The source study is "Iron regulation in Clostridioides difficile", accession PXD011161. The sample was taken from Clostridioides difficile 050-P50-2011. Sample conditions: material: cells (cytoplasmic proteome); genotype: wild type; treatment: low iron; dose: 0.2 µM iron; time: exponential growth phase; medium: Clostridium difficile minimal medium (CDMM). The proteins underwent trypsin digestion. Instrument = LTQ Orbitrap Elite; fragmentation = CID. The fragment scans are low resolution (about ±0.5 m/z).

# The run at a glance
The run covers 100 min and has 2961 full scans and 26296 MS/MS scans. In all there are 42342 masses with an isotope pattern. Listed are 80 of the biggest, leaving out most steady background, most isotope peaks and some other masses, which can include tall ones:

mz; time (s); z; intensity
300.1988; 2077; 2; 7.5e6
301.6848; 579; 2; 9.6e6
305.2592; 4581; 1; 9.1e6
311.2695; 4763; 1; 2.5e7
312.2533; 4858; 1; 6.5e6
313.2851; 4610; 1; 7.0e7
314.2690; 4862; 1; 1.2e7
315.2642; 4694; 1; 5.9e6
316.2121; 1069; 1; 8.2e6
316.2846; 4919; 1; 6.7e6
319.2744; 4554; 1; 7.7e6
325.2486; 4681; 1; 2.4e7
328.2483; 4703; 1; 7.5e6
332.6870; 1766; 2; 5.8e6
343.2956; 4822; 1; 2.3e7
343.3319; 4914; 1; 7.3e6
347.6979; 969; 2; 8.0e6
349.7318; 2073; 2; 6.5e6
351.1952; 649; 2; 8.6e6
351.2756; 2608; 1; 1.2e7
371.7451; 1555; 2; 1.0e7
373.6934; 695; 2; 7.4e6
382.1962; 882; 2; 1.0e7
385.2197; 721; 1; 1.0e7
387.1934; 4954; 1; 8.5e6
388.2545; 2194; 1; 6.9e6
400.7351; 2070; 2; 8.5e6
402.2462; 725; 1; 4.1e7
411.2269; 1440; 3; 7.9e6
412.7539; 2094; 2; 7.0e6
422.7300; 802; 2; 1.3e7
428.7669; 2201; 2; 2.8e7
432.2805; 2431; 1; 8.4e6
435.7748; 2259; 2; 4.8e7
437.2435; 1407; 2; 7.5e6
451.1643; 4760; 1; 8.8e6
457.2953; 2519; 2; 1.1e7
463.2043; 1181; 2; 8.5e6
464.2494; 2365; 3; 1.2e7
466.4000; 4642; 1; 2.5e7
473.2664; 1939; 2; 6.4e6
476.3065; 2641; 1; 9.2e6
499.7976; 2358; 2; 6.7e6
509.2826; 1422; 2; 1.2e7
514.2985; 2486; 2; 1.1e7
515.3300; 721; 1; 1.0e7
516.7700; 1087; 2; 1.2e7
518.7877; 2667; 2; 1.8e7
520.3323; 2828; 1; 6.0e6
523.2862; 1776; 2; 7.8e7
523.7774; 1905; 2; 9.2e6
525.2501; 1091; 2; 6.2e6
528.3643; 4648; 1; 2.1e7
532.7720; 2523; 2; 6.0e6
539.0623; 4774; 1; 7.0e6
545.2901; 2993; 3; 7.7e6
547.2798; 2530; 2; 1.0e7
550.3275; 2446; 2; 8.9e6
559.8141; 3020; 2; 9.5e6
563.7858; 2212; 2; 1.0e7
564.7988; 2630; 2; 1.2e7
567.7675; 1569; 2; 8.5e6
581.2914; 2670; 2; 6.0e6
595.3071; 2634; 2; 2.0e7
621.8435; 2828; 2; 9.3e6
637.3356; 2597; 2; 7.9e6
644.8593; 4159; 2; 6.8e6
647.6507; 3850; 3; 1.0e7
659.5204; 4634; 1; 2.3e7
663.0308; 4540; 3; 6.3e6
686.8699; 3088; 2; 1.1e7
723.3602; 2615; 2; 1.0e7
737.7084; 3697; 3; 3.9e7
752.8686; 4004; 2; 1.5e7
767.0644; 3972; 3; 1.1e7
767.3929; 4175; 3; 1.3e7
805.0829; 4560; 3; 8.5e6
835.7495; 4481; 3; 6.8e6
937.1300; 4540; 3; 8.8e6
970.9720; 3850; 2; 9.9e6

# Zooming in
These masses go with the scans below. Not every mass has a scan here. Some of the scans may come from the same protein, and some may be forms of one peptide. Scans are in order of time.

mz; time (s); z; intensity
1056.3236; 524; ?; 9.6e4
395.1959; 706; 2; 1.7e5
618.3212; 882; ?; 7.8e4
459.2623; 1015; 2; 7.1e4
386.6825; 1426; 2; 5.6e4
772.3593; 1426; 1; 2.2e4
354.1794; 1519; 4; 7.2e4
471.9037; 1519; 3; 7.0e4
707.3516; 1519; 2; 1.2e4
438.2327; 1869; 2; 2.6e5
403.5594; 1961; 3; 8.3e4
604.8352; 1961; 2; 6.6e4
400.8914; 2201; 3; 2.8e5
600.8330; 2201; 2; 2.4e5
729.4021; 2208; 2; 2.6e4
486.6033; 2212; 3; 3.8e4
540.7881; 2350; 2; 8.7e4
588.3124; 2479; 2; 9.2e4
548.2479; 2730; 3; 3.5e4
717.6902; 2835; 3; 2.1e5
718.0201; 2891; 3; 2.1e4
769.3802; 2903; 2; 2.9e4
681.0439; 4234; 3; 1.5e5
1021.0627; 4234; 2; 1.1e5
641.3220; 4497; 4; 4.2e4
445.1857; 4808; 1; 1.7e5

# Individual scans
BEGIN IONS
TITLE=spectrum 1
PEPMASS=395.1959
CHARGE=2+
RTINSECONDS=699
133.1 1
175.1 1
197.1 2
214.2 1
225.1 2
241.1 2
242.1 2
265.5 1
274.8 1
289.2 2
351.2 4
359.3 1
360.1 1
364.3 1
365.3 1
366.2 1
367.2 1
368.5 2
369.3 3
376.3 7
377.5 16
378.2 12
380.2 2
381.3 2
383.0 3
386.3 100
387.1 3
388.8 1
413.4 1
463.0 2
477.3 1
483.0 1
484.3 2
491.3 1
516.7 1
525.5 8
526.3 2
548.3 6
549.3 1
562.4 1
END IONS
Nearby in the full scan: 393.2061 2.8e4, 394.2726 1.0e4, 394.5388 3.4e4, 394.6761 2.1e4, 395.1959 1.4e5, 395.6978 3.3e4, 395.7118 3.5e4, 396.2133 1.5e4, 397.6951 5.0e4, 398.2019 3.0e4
Best candidate: QLGDSNR - 98%
Source protein: Chromosome partition protein Smc (smc, Q18BB2)
Peak annotations: 376.3 y3, 548.3 y5, 225.1 b2-17, 386.3 prec-18^2, 549.3 y5 isotope

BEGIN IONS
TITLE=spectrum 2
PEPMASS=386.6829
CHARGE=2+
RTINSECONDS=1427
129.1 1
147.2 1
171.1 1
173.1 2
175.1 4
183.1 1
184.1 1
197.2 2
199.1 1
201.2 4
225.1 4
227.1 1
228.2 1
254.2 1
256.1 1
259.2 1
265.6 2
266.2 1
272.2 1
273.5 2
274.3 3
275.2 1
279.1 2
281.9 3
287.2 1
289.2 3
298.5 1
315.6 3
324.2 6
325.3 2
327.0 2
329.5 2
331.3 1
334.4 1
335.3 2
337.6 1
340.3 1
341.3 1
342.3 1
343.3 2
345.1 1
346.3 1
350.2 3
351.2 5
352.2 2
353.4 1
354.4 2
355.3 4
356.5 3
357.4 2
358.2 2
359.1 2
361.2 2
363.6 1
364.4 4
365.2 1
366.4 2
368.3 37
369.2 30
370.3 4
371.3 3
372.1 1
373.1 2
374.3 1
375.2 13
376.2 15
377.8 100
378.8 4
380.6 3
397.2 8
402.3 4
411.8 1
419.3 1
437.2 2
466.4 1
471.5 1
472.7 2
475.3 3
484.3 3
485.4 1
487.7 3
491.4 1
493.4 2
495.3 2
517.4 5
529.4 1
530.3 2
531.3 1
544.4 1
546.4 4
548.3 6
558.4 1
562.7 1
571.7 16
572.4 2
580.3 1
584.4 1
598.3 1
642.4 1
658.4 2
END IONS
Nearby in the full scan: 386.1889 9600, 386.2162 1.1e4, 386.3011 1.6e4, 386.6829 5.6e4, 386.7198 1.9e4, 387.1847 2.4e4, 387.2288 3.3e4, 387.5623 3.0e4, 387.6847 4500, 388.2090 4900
Best candidate: [Gln->pyro-Glu]-QLGDSNR - 99%
Source protein: Chromosome partition protein Smc (smc, Q18BB2)
Peak annotations: 175.1 y1, 289.2 y2, 376.2 y3, 548.3 y5, 225.1 b2, 397.2 b4, 484.3 b5, 530.3 y5-18, 197.2 a2, 377.8 prec-18^2, 485.4 b5 isotope

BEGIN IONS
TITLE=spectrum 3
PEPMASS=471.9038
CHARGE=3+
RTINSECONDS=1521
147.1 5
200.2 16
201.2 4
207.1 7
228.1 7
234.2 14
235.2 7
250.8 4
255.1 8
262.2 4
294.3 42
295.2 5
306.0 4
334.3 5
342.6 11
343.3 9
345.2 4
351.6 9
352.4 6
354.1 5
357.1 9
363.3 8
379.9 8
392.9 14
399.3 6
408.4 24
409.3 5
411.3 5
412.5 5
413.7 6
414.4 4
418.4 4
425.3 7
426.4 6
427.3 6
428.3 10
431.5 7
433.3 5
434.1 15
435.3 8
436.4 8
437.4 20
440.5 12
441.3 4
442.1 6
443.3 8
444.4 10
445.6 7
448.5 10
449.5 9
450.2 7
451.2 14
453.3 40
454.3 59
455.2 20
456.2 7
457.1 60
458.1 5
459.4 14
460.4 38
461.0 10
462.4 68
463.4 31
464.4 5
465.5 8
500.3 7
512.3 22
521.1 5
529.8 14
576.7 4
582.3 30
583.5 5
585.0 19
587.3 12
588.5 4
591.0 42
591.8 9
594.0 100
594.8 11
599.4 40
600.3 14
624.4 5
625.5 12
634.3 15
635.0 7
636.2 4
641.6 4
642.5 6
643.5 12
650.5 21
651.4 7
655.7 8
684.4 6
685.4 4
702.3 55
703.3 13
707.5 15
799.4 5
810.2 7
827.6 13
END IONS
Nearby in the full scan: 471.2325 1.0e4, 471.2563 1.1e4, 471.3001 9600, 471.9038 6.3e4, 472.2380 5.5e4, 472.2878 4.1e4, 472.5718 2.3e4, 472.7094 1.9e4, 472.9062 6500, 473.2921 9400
Best candidate: NIKNEIDSHESK - 99%
Source protein: Chromosome partition protein Smc (smc, Q18BB2)
Peak annotations: 147.1 y1, 234.2 y2, 363.3 y3, 500.3 y4, 587.3 y5, 294.3 y5^2, 702.3 y6, 351.6 y6^2, 408.4 y7^2, 529.8 y9^2, 594.0 y10^2, 650.5 y11^2, 434.1 y11^3, 228.1 b2, 599.4 b5, 827.6 b7, 591.0 b10^2, 634.3 b11^2, 625.5 b11-18^2, 200.2 a2, 600.3 b5 isotope, 703.3 y6 isotope

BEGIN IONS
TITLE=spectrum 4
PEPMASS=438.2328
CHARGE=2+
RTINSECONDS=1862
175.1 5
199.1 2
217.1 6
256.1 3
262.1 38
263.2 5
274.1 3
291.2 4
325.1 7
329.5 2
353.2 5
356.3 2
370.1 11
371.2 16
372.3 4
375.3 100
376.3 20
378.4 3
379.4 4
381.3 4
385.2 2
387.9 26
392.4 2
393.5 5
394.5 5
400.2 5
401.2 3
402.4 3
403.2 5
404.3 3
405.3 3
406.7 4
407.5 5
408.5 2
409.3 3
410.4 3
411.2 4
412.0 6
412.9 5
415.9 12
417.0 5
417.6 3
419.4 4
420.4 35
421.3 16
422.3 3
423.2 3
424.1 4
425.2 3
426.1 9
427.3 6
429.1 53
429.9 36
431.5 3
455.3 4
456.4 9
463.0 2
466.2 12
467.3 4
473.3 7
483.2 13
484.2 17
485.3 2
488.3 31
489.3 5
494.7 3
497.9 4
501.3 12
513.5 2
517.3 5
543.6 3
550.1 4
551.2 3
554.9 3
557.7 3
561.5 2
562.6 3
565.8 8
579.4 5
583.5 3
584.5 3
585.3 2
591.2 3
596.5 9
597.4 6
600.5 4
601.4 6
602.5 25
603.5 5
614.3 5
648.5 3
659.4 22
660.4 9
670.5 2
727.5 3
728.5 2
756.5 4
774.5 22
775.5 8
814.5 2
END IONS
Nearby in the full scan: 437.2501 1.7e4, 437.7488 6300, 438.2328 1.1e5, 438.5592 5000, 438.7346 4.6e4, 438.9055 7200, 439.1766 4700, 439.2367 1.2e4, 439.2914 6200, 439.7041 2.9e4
Best candidate: TN[Deamidated]GNILSR - 99%
Source protein: Chromosome partition protein Smc (smc, Q18BB2)
Peak annotations: 175.1 y1, 262.1 y2, 375.3 y3, 488.3 y4, 602.5 y5, 659.4 y6, 774.5 y7, 387.9 y7^2, 217.1 b2, 274.1 b3, 501.3 b5, 614.3 b6, 199.1 b2-18, 256.1 b3-18, 370.1 b4-18, 371.2 b4-17, 483.2 b5-18, 484.2 b5-17, 429.1 prec-18^2, 372.3 b4-17 isotope, 376.3 y3 isotope, 485.3 b5-17 isotope, 489.3 y4 isotope, 603.5 y5 isotope, 660.4 y6 isotope, 775.5 y7 isotope

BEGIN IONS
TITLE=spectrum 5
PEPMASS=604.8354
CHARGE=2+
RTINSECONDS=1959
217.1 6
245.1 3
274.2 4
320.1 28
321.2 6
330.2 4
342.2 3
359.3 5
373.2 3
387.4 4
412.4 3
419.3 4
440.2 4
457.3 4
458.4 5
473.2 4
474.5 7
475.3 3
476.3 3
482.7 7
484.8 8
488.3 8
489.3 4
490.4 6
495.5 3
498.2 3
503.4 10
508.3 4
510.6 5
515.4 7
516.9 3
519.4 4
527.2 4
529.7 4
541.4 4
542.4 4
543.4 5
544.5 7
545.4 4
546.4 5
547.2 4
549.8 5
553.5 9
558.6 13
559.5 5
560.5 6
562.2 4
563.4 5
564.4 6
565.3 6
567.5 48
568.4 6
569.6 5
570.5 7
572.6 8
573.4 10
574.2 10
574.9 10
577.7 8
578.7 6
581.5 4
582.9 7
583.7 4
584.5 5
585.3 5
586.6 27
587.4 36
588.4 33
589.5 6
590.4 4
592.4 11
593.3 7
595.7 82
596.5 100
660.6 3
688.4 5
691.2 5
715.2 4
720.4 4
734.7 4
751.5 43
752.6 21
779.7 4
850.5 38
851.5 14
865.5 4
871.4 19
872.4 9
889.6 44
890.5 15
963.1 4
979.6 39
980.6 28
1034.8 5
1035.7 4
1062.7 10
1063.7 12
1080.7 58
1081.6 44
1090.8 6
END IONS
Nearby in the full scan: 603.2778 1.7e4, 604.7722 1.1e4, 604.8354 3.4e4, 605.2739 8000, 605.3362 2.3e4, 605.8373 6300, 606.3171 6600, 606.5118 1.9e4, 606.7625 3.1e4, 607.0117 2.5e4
Best candidate: KTEVYNSIVR - 99%
Source protein: Chromosome partition protein Smc (smc, Q18BB2)
Peak annotations: 387.4 y3, 474.5 y4, 588.4 y5, 751.5 y6, 850.5 y7, 979.6 y8, 1080.7 y9, 359.3 b3, 458.4 b4, 457.3 y4-17, 1062.7 y9-18, 1063.7 y9-17, 342.2 b3-17, 440.2 b4-18, 595.7 prec-18^2, 589.5 y5 isotope, 752.6 y6 isotope, 851.5 y7 isotope, 980.6 y8 isotope, 1081.6 y9 isotope

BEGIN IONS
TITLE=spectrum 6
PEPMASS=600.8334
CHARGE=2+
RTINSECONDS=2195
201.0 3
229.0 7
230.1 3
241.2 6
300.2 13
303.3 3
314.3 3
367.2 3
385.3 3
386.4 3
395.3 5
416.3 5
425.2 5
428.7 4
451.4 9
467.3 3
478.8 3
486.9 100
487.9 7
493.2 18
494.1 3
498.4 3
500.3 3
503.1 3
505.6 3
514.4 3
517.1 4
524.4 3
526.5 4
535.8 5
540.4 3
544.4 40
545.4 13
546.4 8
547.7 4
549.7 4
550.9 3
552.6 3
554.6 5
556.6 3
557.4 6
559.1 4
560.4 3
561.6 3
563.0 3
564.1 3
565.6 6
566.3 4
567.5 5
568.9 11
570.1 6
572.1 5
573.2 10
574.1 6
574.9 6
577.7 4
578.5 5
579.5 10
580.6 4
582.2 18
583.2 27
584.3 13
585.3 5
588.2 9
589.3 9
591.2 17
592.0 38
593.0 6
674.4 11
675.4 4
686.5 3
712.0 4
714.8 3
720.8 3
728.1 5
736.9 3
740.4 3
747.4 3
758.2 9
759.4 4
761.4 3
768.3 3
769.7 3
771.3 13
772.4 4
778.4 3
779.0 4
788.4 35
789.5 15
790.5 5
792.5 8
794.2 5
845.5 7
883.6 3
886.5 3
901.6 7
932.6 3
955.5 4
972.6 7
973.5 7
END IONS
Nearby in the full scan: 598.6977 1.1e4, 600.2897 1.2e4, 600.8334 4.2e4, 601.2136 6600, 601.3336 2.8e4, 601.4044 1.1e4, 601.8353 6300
Best candidate: IDALNEEIKR - 99%
Source protein: Chromosome partition protein Smc (smc, Q18BB2)
Peak annotations: 303.3 y2, 416.3 y3, 545.4 y4, 674.4 y5, 788.4 y6, 901.6 y7, 451.4 y7^2, 972.6 y8, 486.9 y8^2, 544.4 y9^2, 229.0 b2, 300.2 b3, 771.3 y6-17, 395.3 b4-18, 592.0 prec-18^2, 675.4 y5 isotope, 772.4 y6-17 isotope, 789.5 y6 isotope

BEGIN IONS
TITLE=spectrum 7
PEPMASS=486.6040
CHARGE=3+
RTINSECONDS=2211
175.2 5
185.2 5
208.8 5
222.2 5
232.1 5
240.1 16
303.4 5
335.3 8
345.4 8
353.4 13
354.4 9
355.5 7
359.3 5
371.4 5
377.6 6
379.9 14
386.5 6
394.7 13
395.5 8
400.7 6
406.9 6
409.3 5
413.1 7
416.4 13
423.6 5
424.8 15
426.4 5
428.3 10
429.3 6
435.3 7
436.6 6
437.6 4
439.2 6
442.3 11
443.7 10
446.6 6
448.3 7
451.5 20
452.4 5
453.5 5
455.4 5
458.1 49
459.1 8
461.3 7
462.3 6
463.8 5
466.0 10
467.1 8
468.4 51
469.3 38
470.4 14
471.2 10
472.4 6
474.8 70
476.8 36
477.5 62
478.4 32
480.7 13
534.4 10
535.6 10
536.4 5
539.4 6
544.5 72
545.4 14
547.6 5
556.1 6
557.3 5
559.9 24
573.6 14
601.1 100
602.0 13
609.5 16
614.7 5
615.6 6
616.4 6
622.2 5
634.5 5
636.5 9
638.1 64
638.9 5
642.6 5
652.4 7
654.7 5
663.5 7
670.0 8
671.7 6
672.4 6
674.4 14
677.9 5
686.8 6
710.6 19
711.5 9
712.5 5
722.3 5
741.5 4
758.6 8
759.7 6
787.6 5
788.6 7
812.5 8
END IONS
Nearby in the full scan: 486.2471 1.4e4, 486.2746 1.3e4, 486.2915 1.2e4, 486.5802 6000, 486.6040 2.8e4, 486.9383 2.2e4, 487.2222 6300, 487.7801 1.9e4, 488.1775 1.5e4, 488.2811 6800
Against scan 6, the neutral mass is about 257.14 Da heavier. Shared peaks include that scan's y3, y5, y7^2 and y9^2.
Best candidate: EKIDALNEEIKR - 99%
Source protein: Chromosome partition protein Smc (smc, Q18BB2)
Peak annotations: 175.2 y1, 416.4 y3, 674.4 y5, 394.7 y6^2, 451.5 y7^2, 544.5 y9^2, 601.1 y10^2, 240.1 b2-18, 468.4 b4-18, 480.7 prec-18^3

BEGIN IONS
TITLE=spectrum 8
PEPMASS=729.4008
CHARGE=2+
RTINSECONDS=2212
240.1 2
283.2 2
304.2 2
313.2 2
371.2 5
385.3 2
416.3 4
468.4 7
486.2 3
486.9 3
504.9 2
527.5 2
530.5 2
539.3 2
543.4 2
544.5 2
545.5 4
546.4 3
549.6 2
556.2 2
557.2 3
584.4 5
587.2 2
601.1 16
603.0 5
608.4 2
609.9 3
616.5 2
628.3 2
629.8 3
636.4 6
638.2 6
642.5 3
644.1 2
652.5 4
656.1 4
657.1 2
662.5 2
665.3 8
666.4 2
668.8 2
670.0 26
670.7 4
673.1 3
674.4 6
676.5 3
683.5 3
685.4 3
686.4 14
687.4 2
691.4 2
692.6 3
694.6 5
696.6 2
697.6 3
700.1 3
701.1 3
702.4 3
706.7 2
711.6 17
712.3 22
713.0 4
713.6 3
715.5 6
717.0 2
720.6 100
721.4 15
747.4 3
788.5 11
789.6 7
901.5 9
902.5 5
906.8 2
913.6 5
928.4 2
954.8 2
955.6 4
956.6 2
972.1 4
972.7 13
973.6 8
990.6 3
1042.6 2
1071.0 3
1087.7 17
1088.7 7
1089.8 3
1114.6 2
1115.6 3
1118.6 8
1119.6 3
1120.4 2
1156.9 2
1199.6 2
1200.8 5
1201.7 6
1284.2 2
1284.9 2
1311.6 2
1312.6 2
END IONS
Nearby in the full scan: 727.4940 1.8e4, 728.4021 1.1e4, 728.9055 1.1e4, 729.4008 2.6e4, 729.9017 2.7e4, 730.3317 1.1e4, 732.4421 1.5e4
The same neutral mass as scan 7, in a different charge state and at about the same time. The peaks in common include scan 7's y3, y5 and y10^2.
Best candidate: EKIDALNEEIKR - 99%
Source protein: Chromosome partition protein Smc (smc, Q18BB2)
Peak annotations: 416.3 y3, 545.5 y4, 674.4 y5, 788.5 y6, 901.5 y7, 972.7 y8, 1087.7 y9, 1200.8 y10, 601.1 y10^2, 371.2 b3, 486.2 b4, 913.6 b8, 1042.6 b9, 955.6 y8-17, 240.1 b2-18, 468.4 b4-18, 539.3 b5-18, 652.5 b6-18, 720.6 prec-18^2, 789.6 y6 isotope, 902.5 y7 isotope, 956.6 y8-17 isotope, 973.6 y8 isotope, 1088.7 y9 isotope

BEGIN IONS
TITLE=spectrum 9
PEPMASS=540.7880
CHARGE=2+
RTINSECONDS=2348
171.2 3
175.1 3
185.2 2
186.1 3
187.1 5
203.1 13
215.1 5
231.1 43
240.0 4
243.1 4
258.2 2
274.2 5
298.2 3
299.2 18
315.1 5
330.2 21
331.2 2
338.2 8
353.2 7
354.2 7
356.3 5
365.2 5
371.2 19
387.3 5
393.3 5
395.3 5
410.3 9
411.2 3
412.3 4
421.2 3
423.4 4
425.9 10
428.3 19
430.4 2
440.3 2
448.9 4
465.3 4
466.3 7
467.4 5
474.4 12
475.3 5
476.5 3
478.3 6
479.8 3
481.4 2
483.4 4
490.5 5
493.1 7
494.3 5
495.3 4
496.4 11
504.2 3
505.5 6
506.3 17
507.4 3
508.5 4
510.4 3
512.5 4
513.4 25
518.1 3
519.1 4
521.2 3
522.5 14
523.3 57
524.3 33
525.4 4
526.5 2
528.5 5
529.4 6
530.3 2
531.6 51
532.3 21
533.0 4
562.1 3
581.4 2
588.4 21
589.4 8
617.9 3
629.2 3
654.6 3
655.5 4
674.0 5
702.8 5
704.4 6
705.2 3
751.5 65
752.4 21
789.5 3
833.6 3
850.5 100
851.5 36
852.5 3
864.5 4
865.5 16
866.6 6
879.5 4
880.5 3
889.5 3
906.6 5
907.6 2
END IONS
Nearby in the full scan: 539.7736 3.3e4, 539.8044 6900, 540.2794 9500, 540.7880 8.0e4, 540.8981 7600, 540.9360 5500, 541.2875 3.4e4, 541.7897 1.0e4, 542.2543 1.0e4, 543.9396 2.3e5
Against scan 5, this peptide measures about 128.09 Da lighter. The peaks in common include that scan's y3, y4, y5, y6 and y7. Shifted by that mass: that scan's b3 to 231.1 (b2 here), b4 to 330.2 (b3 here).
Best candidate: TEVYNSIVR - 99%
Source protein: Chromosome partition protein Smc (smc, Q18BB2)
Peak annotations: 175.1 y1, 274.2 y2, 387.3 y3, 474.4 y4, 588.4 y5, 751.5 y6, 850.5 y7, 425.9 y7^2, 231.1 b2, 330.2 b3, 789.5 b7-18, 889.5 b8-17, 203.1 a2, 531.6 prec-18^2, 752.4 y6 isotope, 851.5 y7 isotope

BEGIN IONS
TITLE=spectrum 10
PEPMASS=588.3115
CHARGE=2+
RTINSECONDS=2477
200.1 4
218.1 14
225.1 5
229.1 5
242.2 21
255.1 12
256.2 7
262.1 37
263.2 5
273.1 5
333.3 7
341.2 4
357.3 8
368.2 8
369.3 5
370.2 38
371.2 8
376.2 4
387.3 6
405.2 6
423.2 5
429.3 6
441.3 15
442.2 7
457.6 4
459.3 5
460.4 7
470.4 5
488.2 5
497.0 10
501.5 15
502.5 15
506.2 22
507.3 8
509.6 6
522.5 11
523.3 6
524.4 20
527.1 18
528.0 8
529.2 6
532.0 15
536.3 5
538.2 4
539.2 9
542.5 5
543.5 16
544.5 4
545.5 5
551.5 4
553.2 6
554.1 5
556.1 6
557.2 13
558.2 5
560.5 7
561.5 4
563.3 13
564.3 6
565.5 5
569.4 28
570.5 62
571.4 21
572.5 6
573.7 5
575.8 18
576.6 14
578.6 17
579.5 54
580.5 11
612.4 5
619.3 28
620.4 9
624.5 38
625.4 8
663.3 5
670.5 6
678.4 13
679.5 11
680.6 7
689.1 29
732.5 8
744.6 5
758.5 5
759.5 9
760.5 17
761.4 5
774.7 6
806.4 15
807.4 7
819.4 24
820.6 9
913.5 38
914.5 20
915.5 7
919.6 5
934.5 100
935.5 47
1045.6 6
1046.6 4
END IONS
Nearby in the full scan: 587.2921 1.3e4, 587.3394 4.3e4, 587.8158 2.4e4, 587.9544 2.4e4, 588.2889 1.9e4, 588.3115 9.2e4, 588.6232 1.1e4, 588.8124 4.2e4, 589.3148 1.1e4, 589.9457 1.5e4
Best candidate: LQDSILTEEK - 99%
Source protein: Chromosome partition protein Smc (smc, Q18BB2)
Peak annotations: 405.2 y3, 506.2 y4, 619.3 y5, 732.5 y6, 819.4 y7, 934.5 y8, 532.0 y9^2, 242.2 b2, 357.3 b3, 557.2 b5, 670.5 b6, 1045.6 y9-17, 225.1 b2-17, 579.5 prec-18^2, 507.3 y4 isotope, 558.2 b5 isotope, 620.4 y5 isotope, 820.6 y7 isotope, 935.5 y8 isotope, 1046.6 y9-17 isotope

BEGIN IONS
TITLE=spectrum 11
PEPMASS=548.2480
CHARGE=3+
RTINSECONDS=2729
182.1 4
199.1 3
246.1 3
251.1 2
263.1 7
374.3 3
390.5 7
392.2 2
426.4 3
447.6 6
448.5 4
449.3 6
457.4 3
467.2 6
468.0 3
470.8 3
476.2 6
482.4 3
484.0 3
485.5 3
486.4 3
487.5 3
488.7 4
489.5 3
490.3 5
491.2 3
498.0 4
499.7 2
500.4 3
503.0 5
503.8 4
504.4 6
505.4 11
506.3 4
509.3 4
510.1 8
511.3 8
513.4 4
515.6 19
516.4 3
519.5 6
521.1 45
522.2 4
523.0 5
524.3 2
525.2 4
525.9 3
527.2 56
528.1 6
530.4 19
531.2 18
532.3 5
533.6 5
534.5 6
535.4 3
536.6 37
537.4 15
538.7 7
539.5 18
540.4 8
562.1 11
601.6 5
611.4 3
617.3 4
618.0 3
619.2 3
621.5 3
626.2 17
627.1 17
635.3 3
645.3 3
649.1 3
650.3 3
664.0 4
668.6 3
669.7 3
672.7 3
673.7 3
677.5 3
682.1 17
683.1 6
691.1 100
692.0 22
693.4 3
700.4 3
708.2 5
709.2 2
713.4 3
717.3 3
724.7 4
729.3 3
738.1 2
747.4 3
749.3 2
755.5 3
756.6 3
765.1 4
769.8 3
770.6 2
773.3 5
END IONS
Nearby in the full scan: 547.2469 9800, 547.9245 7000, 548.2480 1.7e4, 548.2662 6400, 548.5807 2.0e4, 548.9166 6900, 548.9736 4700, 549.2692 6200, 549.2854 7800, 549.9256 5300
Best candidate: DM[Oxidation]EELDDLYNKNK - 99%
Source protein: Chromosome partition protein Smc (smc, Q18BB2)
Peak annotations: 505.4 y8^2, 562.1 y9^2, 626.2 y10^2, 691.1 y11^2, 510.1 y12^3, 263.1 b2, 521.1 b4, 522.2 b4 isotope

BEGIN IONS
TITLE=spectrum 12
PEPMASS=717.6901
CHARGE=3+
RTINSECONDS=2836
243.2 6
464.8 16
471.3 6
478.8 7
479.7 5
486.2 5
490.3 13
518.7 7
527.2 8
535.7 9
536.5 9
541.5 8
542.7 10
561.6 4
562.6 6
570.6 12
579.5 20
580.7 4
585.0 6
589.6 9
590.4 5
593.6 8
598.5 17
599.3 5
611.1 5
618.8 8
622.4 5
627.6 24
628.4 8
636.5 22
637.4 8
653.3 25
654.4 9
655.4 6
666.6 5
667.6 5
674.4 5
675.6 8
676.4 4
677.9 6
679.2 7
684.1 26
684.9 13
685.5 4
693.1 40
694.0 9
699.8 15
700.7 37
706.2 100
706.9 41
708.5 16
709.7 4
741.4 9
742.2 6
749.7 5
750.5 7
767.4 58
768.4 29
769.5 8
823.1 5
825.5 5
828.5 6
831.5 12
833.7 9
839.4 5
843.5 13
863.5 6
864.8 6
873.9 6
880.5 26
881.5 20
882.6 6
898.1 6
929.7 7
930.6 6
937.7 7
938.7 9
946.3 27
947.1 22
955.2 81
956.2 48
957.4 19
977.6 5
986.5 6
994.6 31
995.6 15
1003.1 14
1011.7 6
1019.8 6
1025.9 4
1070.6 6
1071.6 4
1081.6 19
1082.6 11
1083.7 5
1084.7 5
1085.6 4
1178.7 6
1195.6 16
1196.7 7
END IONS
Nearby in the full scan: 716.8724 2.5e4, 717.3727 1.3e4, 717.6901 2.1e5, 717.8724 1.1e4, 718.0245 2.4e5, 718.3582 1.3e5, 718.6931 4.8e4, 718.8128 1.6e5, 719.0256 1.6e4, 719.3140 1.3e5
Best candidate: LENEKNDLNSNLNYTLEK - 99%
Source protein: Chromosome partition protein Smc (smc, Q18BB2)
Peak annotations: 490.3 y4, 653.3 y5, 767.4 y6, 880.5 y7, 994.6 y8, 1081.6 y9, 541.5 y9^2, 1195.6 y10, 598.5 y10^2, 833.7 y14^2, 898.1 y15^2, 955.2 y16^2, 243.2 b2, 486.2 b4, 843.5 b7, 1070.6 b9, 535.7 b9^2, 579.5 b10^2, 636.5 b11^2, 693.1 b12^2, 831.5 b14^2, 938.7 b16^2, 1003.1 b17^2, 863.5 y7-17, 684.1 b12-18^2, 654.4 y5 isotope, 768.4 y6 isotope, 995.6 y8 isotope, 1071.6 b9 isotope, 1082.6 y9 isotope, 1196.7 y10 isotope

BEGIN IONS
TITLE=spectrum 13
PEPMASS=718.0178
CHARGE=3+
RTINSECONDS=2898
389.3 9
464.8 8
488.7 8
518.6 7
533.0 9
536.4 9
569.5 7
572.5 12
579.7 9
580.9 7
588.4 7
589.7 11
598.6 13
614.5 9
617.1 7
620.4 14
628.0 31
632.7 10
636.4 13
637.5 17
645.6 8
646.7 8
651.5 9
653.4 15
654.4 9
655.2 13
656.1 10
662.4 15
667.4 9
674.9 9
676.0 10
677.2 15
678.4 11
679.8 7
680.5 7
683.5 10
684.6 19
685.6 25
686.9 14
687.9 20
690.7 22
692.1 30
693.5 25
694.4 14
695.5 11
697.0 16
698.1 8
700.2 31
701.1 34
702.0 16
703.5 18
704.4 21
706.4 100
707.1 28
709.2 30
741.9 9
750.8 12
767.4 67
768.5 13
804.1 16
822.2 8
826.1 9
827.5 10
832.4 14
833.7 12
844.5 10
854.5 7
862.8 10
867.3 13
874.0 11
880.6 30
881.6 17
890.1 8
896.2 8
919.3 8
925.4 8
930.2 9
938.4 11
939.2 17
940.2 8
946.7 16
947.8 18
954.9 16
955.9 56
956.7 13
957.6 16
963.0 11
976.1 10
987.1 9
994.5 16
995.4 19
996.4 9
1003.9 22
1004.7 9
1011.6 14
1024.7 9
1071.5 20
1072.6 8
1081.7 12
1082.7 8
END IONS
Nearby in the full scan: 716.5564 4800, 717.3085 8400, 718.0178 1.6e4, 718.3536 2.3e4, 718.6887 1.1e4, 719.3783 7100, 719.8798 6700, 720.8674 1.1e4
Compared with scan 12, the neutral mass is about 0.98 Da heavier. Shared peaks include scan 12's b12^2, b16^2, y5, y6, y7, y8, y9 and y10^2.
Best candidate: LENEKN[Deamidated]DLNSNLNYTLEK - 55%; alternatively LEN[Deamidated]EKNDLNSNLNYTLEK - 20%; alternatively LENEKNDLN[Deamidated]SNLNYTLEK - 15%
Too few site-determining ions to place the modification firmly.
Source protein: Chromosome partition protein Smc (smc, Q18BB2)
Peak annotations, taking the likeliest candidate: 389.3 y3, 653.4 y5, 767.4 y6, 880.6 y7, 994.5 y8, 1081.7 y9, 598.6 y10^2, 955.9 y16^2, 680.5 y17^3, 614.5 b5, 844.5 b7, 1071.5 b9, 536.4 b9^2, 693.5 b12^2, 939.2 b16^2, 628.0 b11-18^2, 768.5 y6 isotope, 881.6 y7 isotope, 1072.6 b9 isotope, 1082.7 y9 isotope

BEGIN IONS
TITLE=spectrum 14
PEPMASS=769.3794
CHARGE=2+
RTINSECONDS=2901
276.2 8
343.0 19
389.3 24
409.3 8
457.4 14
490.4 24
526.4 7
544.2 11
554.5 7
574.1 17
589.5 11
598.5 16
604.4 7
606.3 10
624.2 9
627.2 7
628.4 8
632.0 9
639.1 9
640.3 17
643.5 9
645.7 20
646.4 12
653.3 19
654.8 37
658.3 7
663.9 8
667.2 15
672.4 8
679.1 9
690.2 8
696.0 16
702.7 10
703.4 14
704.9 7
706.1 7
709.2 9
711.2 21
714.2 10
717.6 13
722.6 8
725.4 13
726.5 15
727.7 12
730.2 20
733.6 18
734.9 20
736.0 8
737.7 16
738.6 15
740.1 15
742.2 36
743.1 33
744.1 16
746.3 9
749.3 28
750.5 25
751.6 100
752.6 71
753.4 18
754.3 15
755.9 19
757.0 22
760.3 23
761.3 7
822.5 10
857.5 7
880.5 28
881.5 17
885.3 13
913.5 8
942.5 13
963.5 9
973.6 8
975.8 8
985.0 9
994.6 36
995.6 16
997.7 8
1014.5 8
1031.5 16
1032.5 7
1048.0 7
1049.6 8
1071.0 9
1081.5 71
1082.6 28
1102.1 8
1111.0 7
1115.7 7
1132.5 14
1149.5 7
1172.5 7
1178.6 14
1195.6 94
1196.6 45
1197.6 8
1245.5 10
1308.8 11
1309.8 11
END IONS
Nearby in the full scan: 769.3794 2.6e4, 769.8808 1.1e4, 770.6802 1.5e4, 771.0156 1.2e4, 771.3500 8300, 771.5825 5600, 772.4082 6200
Compared with scan 12, the neutral mass is about 613.30 Da lighter. The peaks in common include that scan's y4, y5, y7, y8, y9, y10 and y10^2.
Best candidate: NDLNSNLNYTLEK - 99%
Source protein: Chromosome partition protein Smc (smc, Q18BB2)
Peak annotations: 276.2 y2, 389.3 y3, 490.4 y4, 653.3 y5, 880.5 y7, 994.6 y8, 1081.5 y9, 1195.6 y10, 598.5 y10^2, 1308.8 y11, 654.8 y11^2, 343.0 b3, 544.2 b5, 658.3 b6, 885.3 b8, 1149.5 b10, 1178.6 y10-17, 526.4 b5-18, 640.3 b6-18, 1031.5 b9-17, 1132.5 b10-17, 1245.5 b11-17, 857.5 a8, 760.3 prec-18^2, 881.5 y7 isotope, 995.6 y8 isotope, 1032.5 b9-17 isotope, 1082.6 y9 isotope, 1196.6 y10 isotope, 1309.8 y11 isotope

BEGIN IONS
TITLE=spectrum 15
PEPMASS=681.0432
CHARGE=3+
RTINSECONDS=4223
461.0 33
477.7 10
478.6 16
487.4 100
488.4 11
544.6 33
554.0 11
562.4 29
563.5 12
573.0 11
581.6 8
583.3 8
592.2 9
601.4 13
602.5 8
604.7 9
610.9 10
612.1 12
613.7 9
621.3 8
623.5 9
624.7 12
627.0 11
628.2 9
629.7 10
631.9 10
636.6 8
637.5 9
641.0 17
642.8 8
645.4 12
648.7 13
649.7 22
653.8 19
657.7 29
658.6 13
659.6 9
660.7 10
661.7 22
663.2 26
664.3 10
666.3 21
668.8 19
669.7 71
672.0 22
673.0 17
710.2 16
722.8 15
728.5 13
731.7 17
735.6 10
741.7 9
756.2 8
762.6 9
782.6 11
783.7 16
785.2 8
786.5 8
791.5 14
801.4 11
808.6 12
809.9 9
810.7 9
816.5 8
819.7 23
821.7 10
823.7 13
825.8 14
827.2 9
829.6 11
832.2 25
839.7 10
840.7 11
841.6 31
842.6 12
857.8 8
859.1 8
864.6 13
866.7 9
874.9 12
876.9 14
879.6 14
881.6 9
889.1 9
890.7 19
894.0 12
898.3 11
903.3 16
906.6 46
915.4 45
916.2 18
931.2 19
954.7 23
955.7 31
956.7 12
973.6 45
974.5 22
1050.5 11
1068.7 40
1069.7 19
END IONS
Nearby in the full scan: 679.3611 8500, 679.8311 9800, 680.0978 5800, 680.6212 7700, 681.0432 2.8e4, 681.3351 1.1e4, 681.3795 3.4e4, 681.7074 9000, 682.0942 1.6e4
Best candidate: IVTLDGEILNPGGSLTGGSLK - 99%
Source protein: Chromosome partition protein Smc (smc, Q18BB2)
Peak annotations: 562.4 y6, 762.6 y8, 973.6 y11, 487.4 y11^2, 544.6 y12^2, 657.7 y14^2, 864.6 y18^2, 915.4 y19^2, 728.5 b7, 841.6 b8, 954.7 b9, 1068.7 b10, 583.3 b11^2, 612.1 b12^2, 819.7 b17^2 or y9, 563.5 y6 isotope, 842.6 b8 isotope, 974.5 y11 isotope, 1069.7 b10 isotope

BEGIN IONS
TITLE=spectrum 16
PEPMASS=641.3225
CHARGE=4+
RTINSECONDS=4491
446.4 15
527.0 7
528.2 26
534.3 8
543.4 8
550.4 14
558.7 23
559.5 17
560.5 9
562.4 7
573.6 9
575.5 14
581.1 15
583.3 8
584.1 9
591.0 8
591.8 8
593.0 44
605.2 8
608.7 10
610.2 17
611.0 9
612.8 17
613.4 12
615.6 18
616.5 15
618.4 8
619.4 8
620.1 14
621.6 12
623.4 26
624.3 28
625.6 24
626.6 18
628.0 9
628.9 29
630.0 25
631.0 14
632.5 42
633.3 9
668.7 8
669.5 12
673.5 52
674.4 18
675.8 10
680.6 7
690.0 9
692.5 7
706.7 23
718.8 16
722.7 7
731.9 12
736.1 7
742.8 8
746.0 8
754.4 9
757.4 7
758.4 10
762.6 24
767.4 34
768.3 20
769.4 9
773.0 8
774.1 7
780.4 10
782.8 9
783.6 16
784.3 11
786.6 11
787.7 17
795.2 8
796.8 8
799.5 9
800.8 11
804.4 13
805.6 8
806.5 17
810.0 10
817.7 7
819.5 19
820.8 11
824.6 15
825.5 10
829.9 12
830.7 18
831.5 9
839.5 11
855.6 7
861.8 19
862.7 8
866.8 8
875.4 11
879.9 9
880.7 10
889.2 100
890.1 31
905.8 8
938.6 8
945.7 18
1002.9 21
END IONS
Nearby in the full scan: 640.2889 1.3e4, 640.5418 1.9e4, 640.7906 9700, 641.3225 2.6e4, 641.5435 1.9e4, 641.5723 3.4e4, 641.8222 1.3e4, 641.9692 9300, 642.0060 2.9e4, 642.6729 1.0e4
Best candidate: YNDLYDKEKSEFDELNLSLVK - 80%
Source protein: Chromosome partition protein Smc (smc, Q18BB2), if the peptide is right
Peak annotations: 446.4 y4, 673.5 y6, 786.6 y7, 628.9 b10^2, 824.6 b13^2, 889.2 b14^2, 593.0 b14^3, 945.7 b15^2, 674.4 y6 isotope

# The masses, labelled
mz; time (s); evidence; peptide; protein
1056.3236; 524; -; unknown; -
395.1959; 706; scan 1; QLGDSNR; smc
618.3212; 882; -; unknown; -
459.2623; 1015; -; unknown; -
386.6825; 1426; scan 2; [Gln->pyro-Glu]-QLGDSNR; smc
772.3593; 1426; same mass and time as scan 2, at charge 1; [Gln->pyro-Glu]-QLGDSNR; smc
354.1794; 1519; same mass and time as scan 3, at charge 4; NIKNEIDSHESK; smc
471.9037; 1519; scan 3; NIKNEIDSHESK; smc
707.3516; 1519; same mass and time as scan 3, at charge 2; NIKNEIDSHESK; smc
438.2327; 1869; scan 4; TN[Deamidated]GNILSR; smc
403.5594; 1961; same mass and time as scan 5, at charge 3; KTEVYNSIVR; smc
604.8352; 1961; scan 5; KTEVYNSIVR; smc
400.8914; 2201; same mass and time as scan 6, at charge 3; IDALNEEIKR; smc
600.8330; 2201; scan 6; IDALNEEIKR; smc
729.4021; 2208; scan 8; EKIDALNEEIKR; smc
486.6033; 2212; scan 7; EKIDALNEEIKR; smc
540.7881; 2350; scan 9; TEVYNSIVR; smc
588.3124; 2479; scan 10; LQDSILTEEK; smc
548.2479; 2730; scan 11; DM[Oxidation]EELDDLYNKNK; smc
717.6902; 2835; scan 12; LENEKNDLNSNLNYTLEK; smc
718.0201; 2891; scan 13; LENEKN[Deamidated]DLNSNLNYTLEK (site uncertain); smc
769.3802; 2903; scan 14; NDLNSNLNYTLEK; smc
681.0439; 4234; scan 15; IVTLDGEILNPGGSLTGGSLK; smc
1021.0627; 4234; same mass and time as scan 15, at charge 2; IVTLDGEILNPGGSLTGGSLK; smc
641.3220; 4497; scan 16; YNDLYDKEKSEFDELNLSLVK (uncertain); smc, if the peptide is right
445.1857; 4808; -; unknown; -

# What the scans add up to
- Scans 1, 2, 3, 4, 5, 6, 7, 8, 9, 10, 11, 12, 13, 14 and 15: 12 peptides of Chromosome partition protein Smc (smc, Q18BB2). These scans cover residues 645-673, 707-718, 750-767, 774-798, 820-829, 862-871 and 879-885 of its 1184 residues. Scan 16 may belong here too.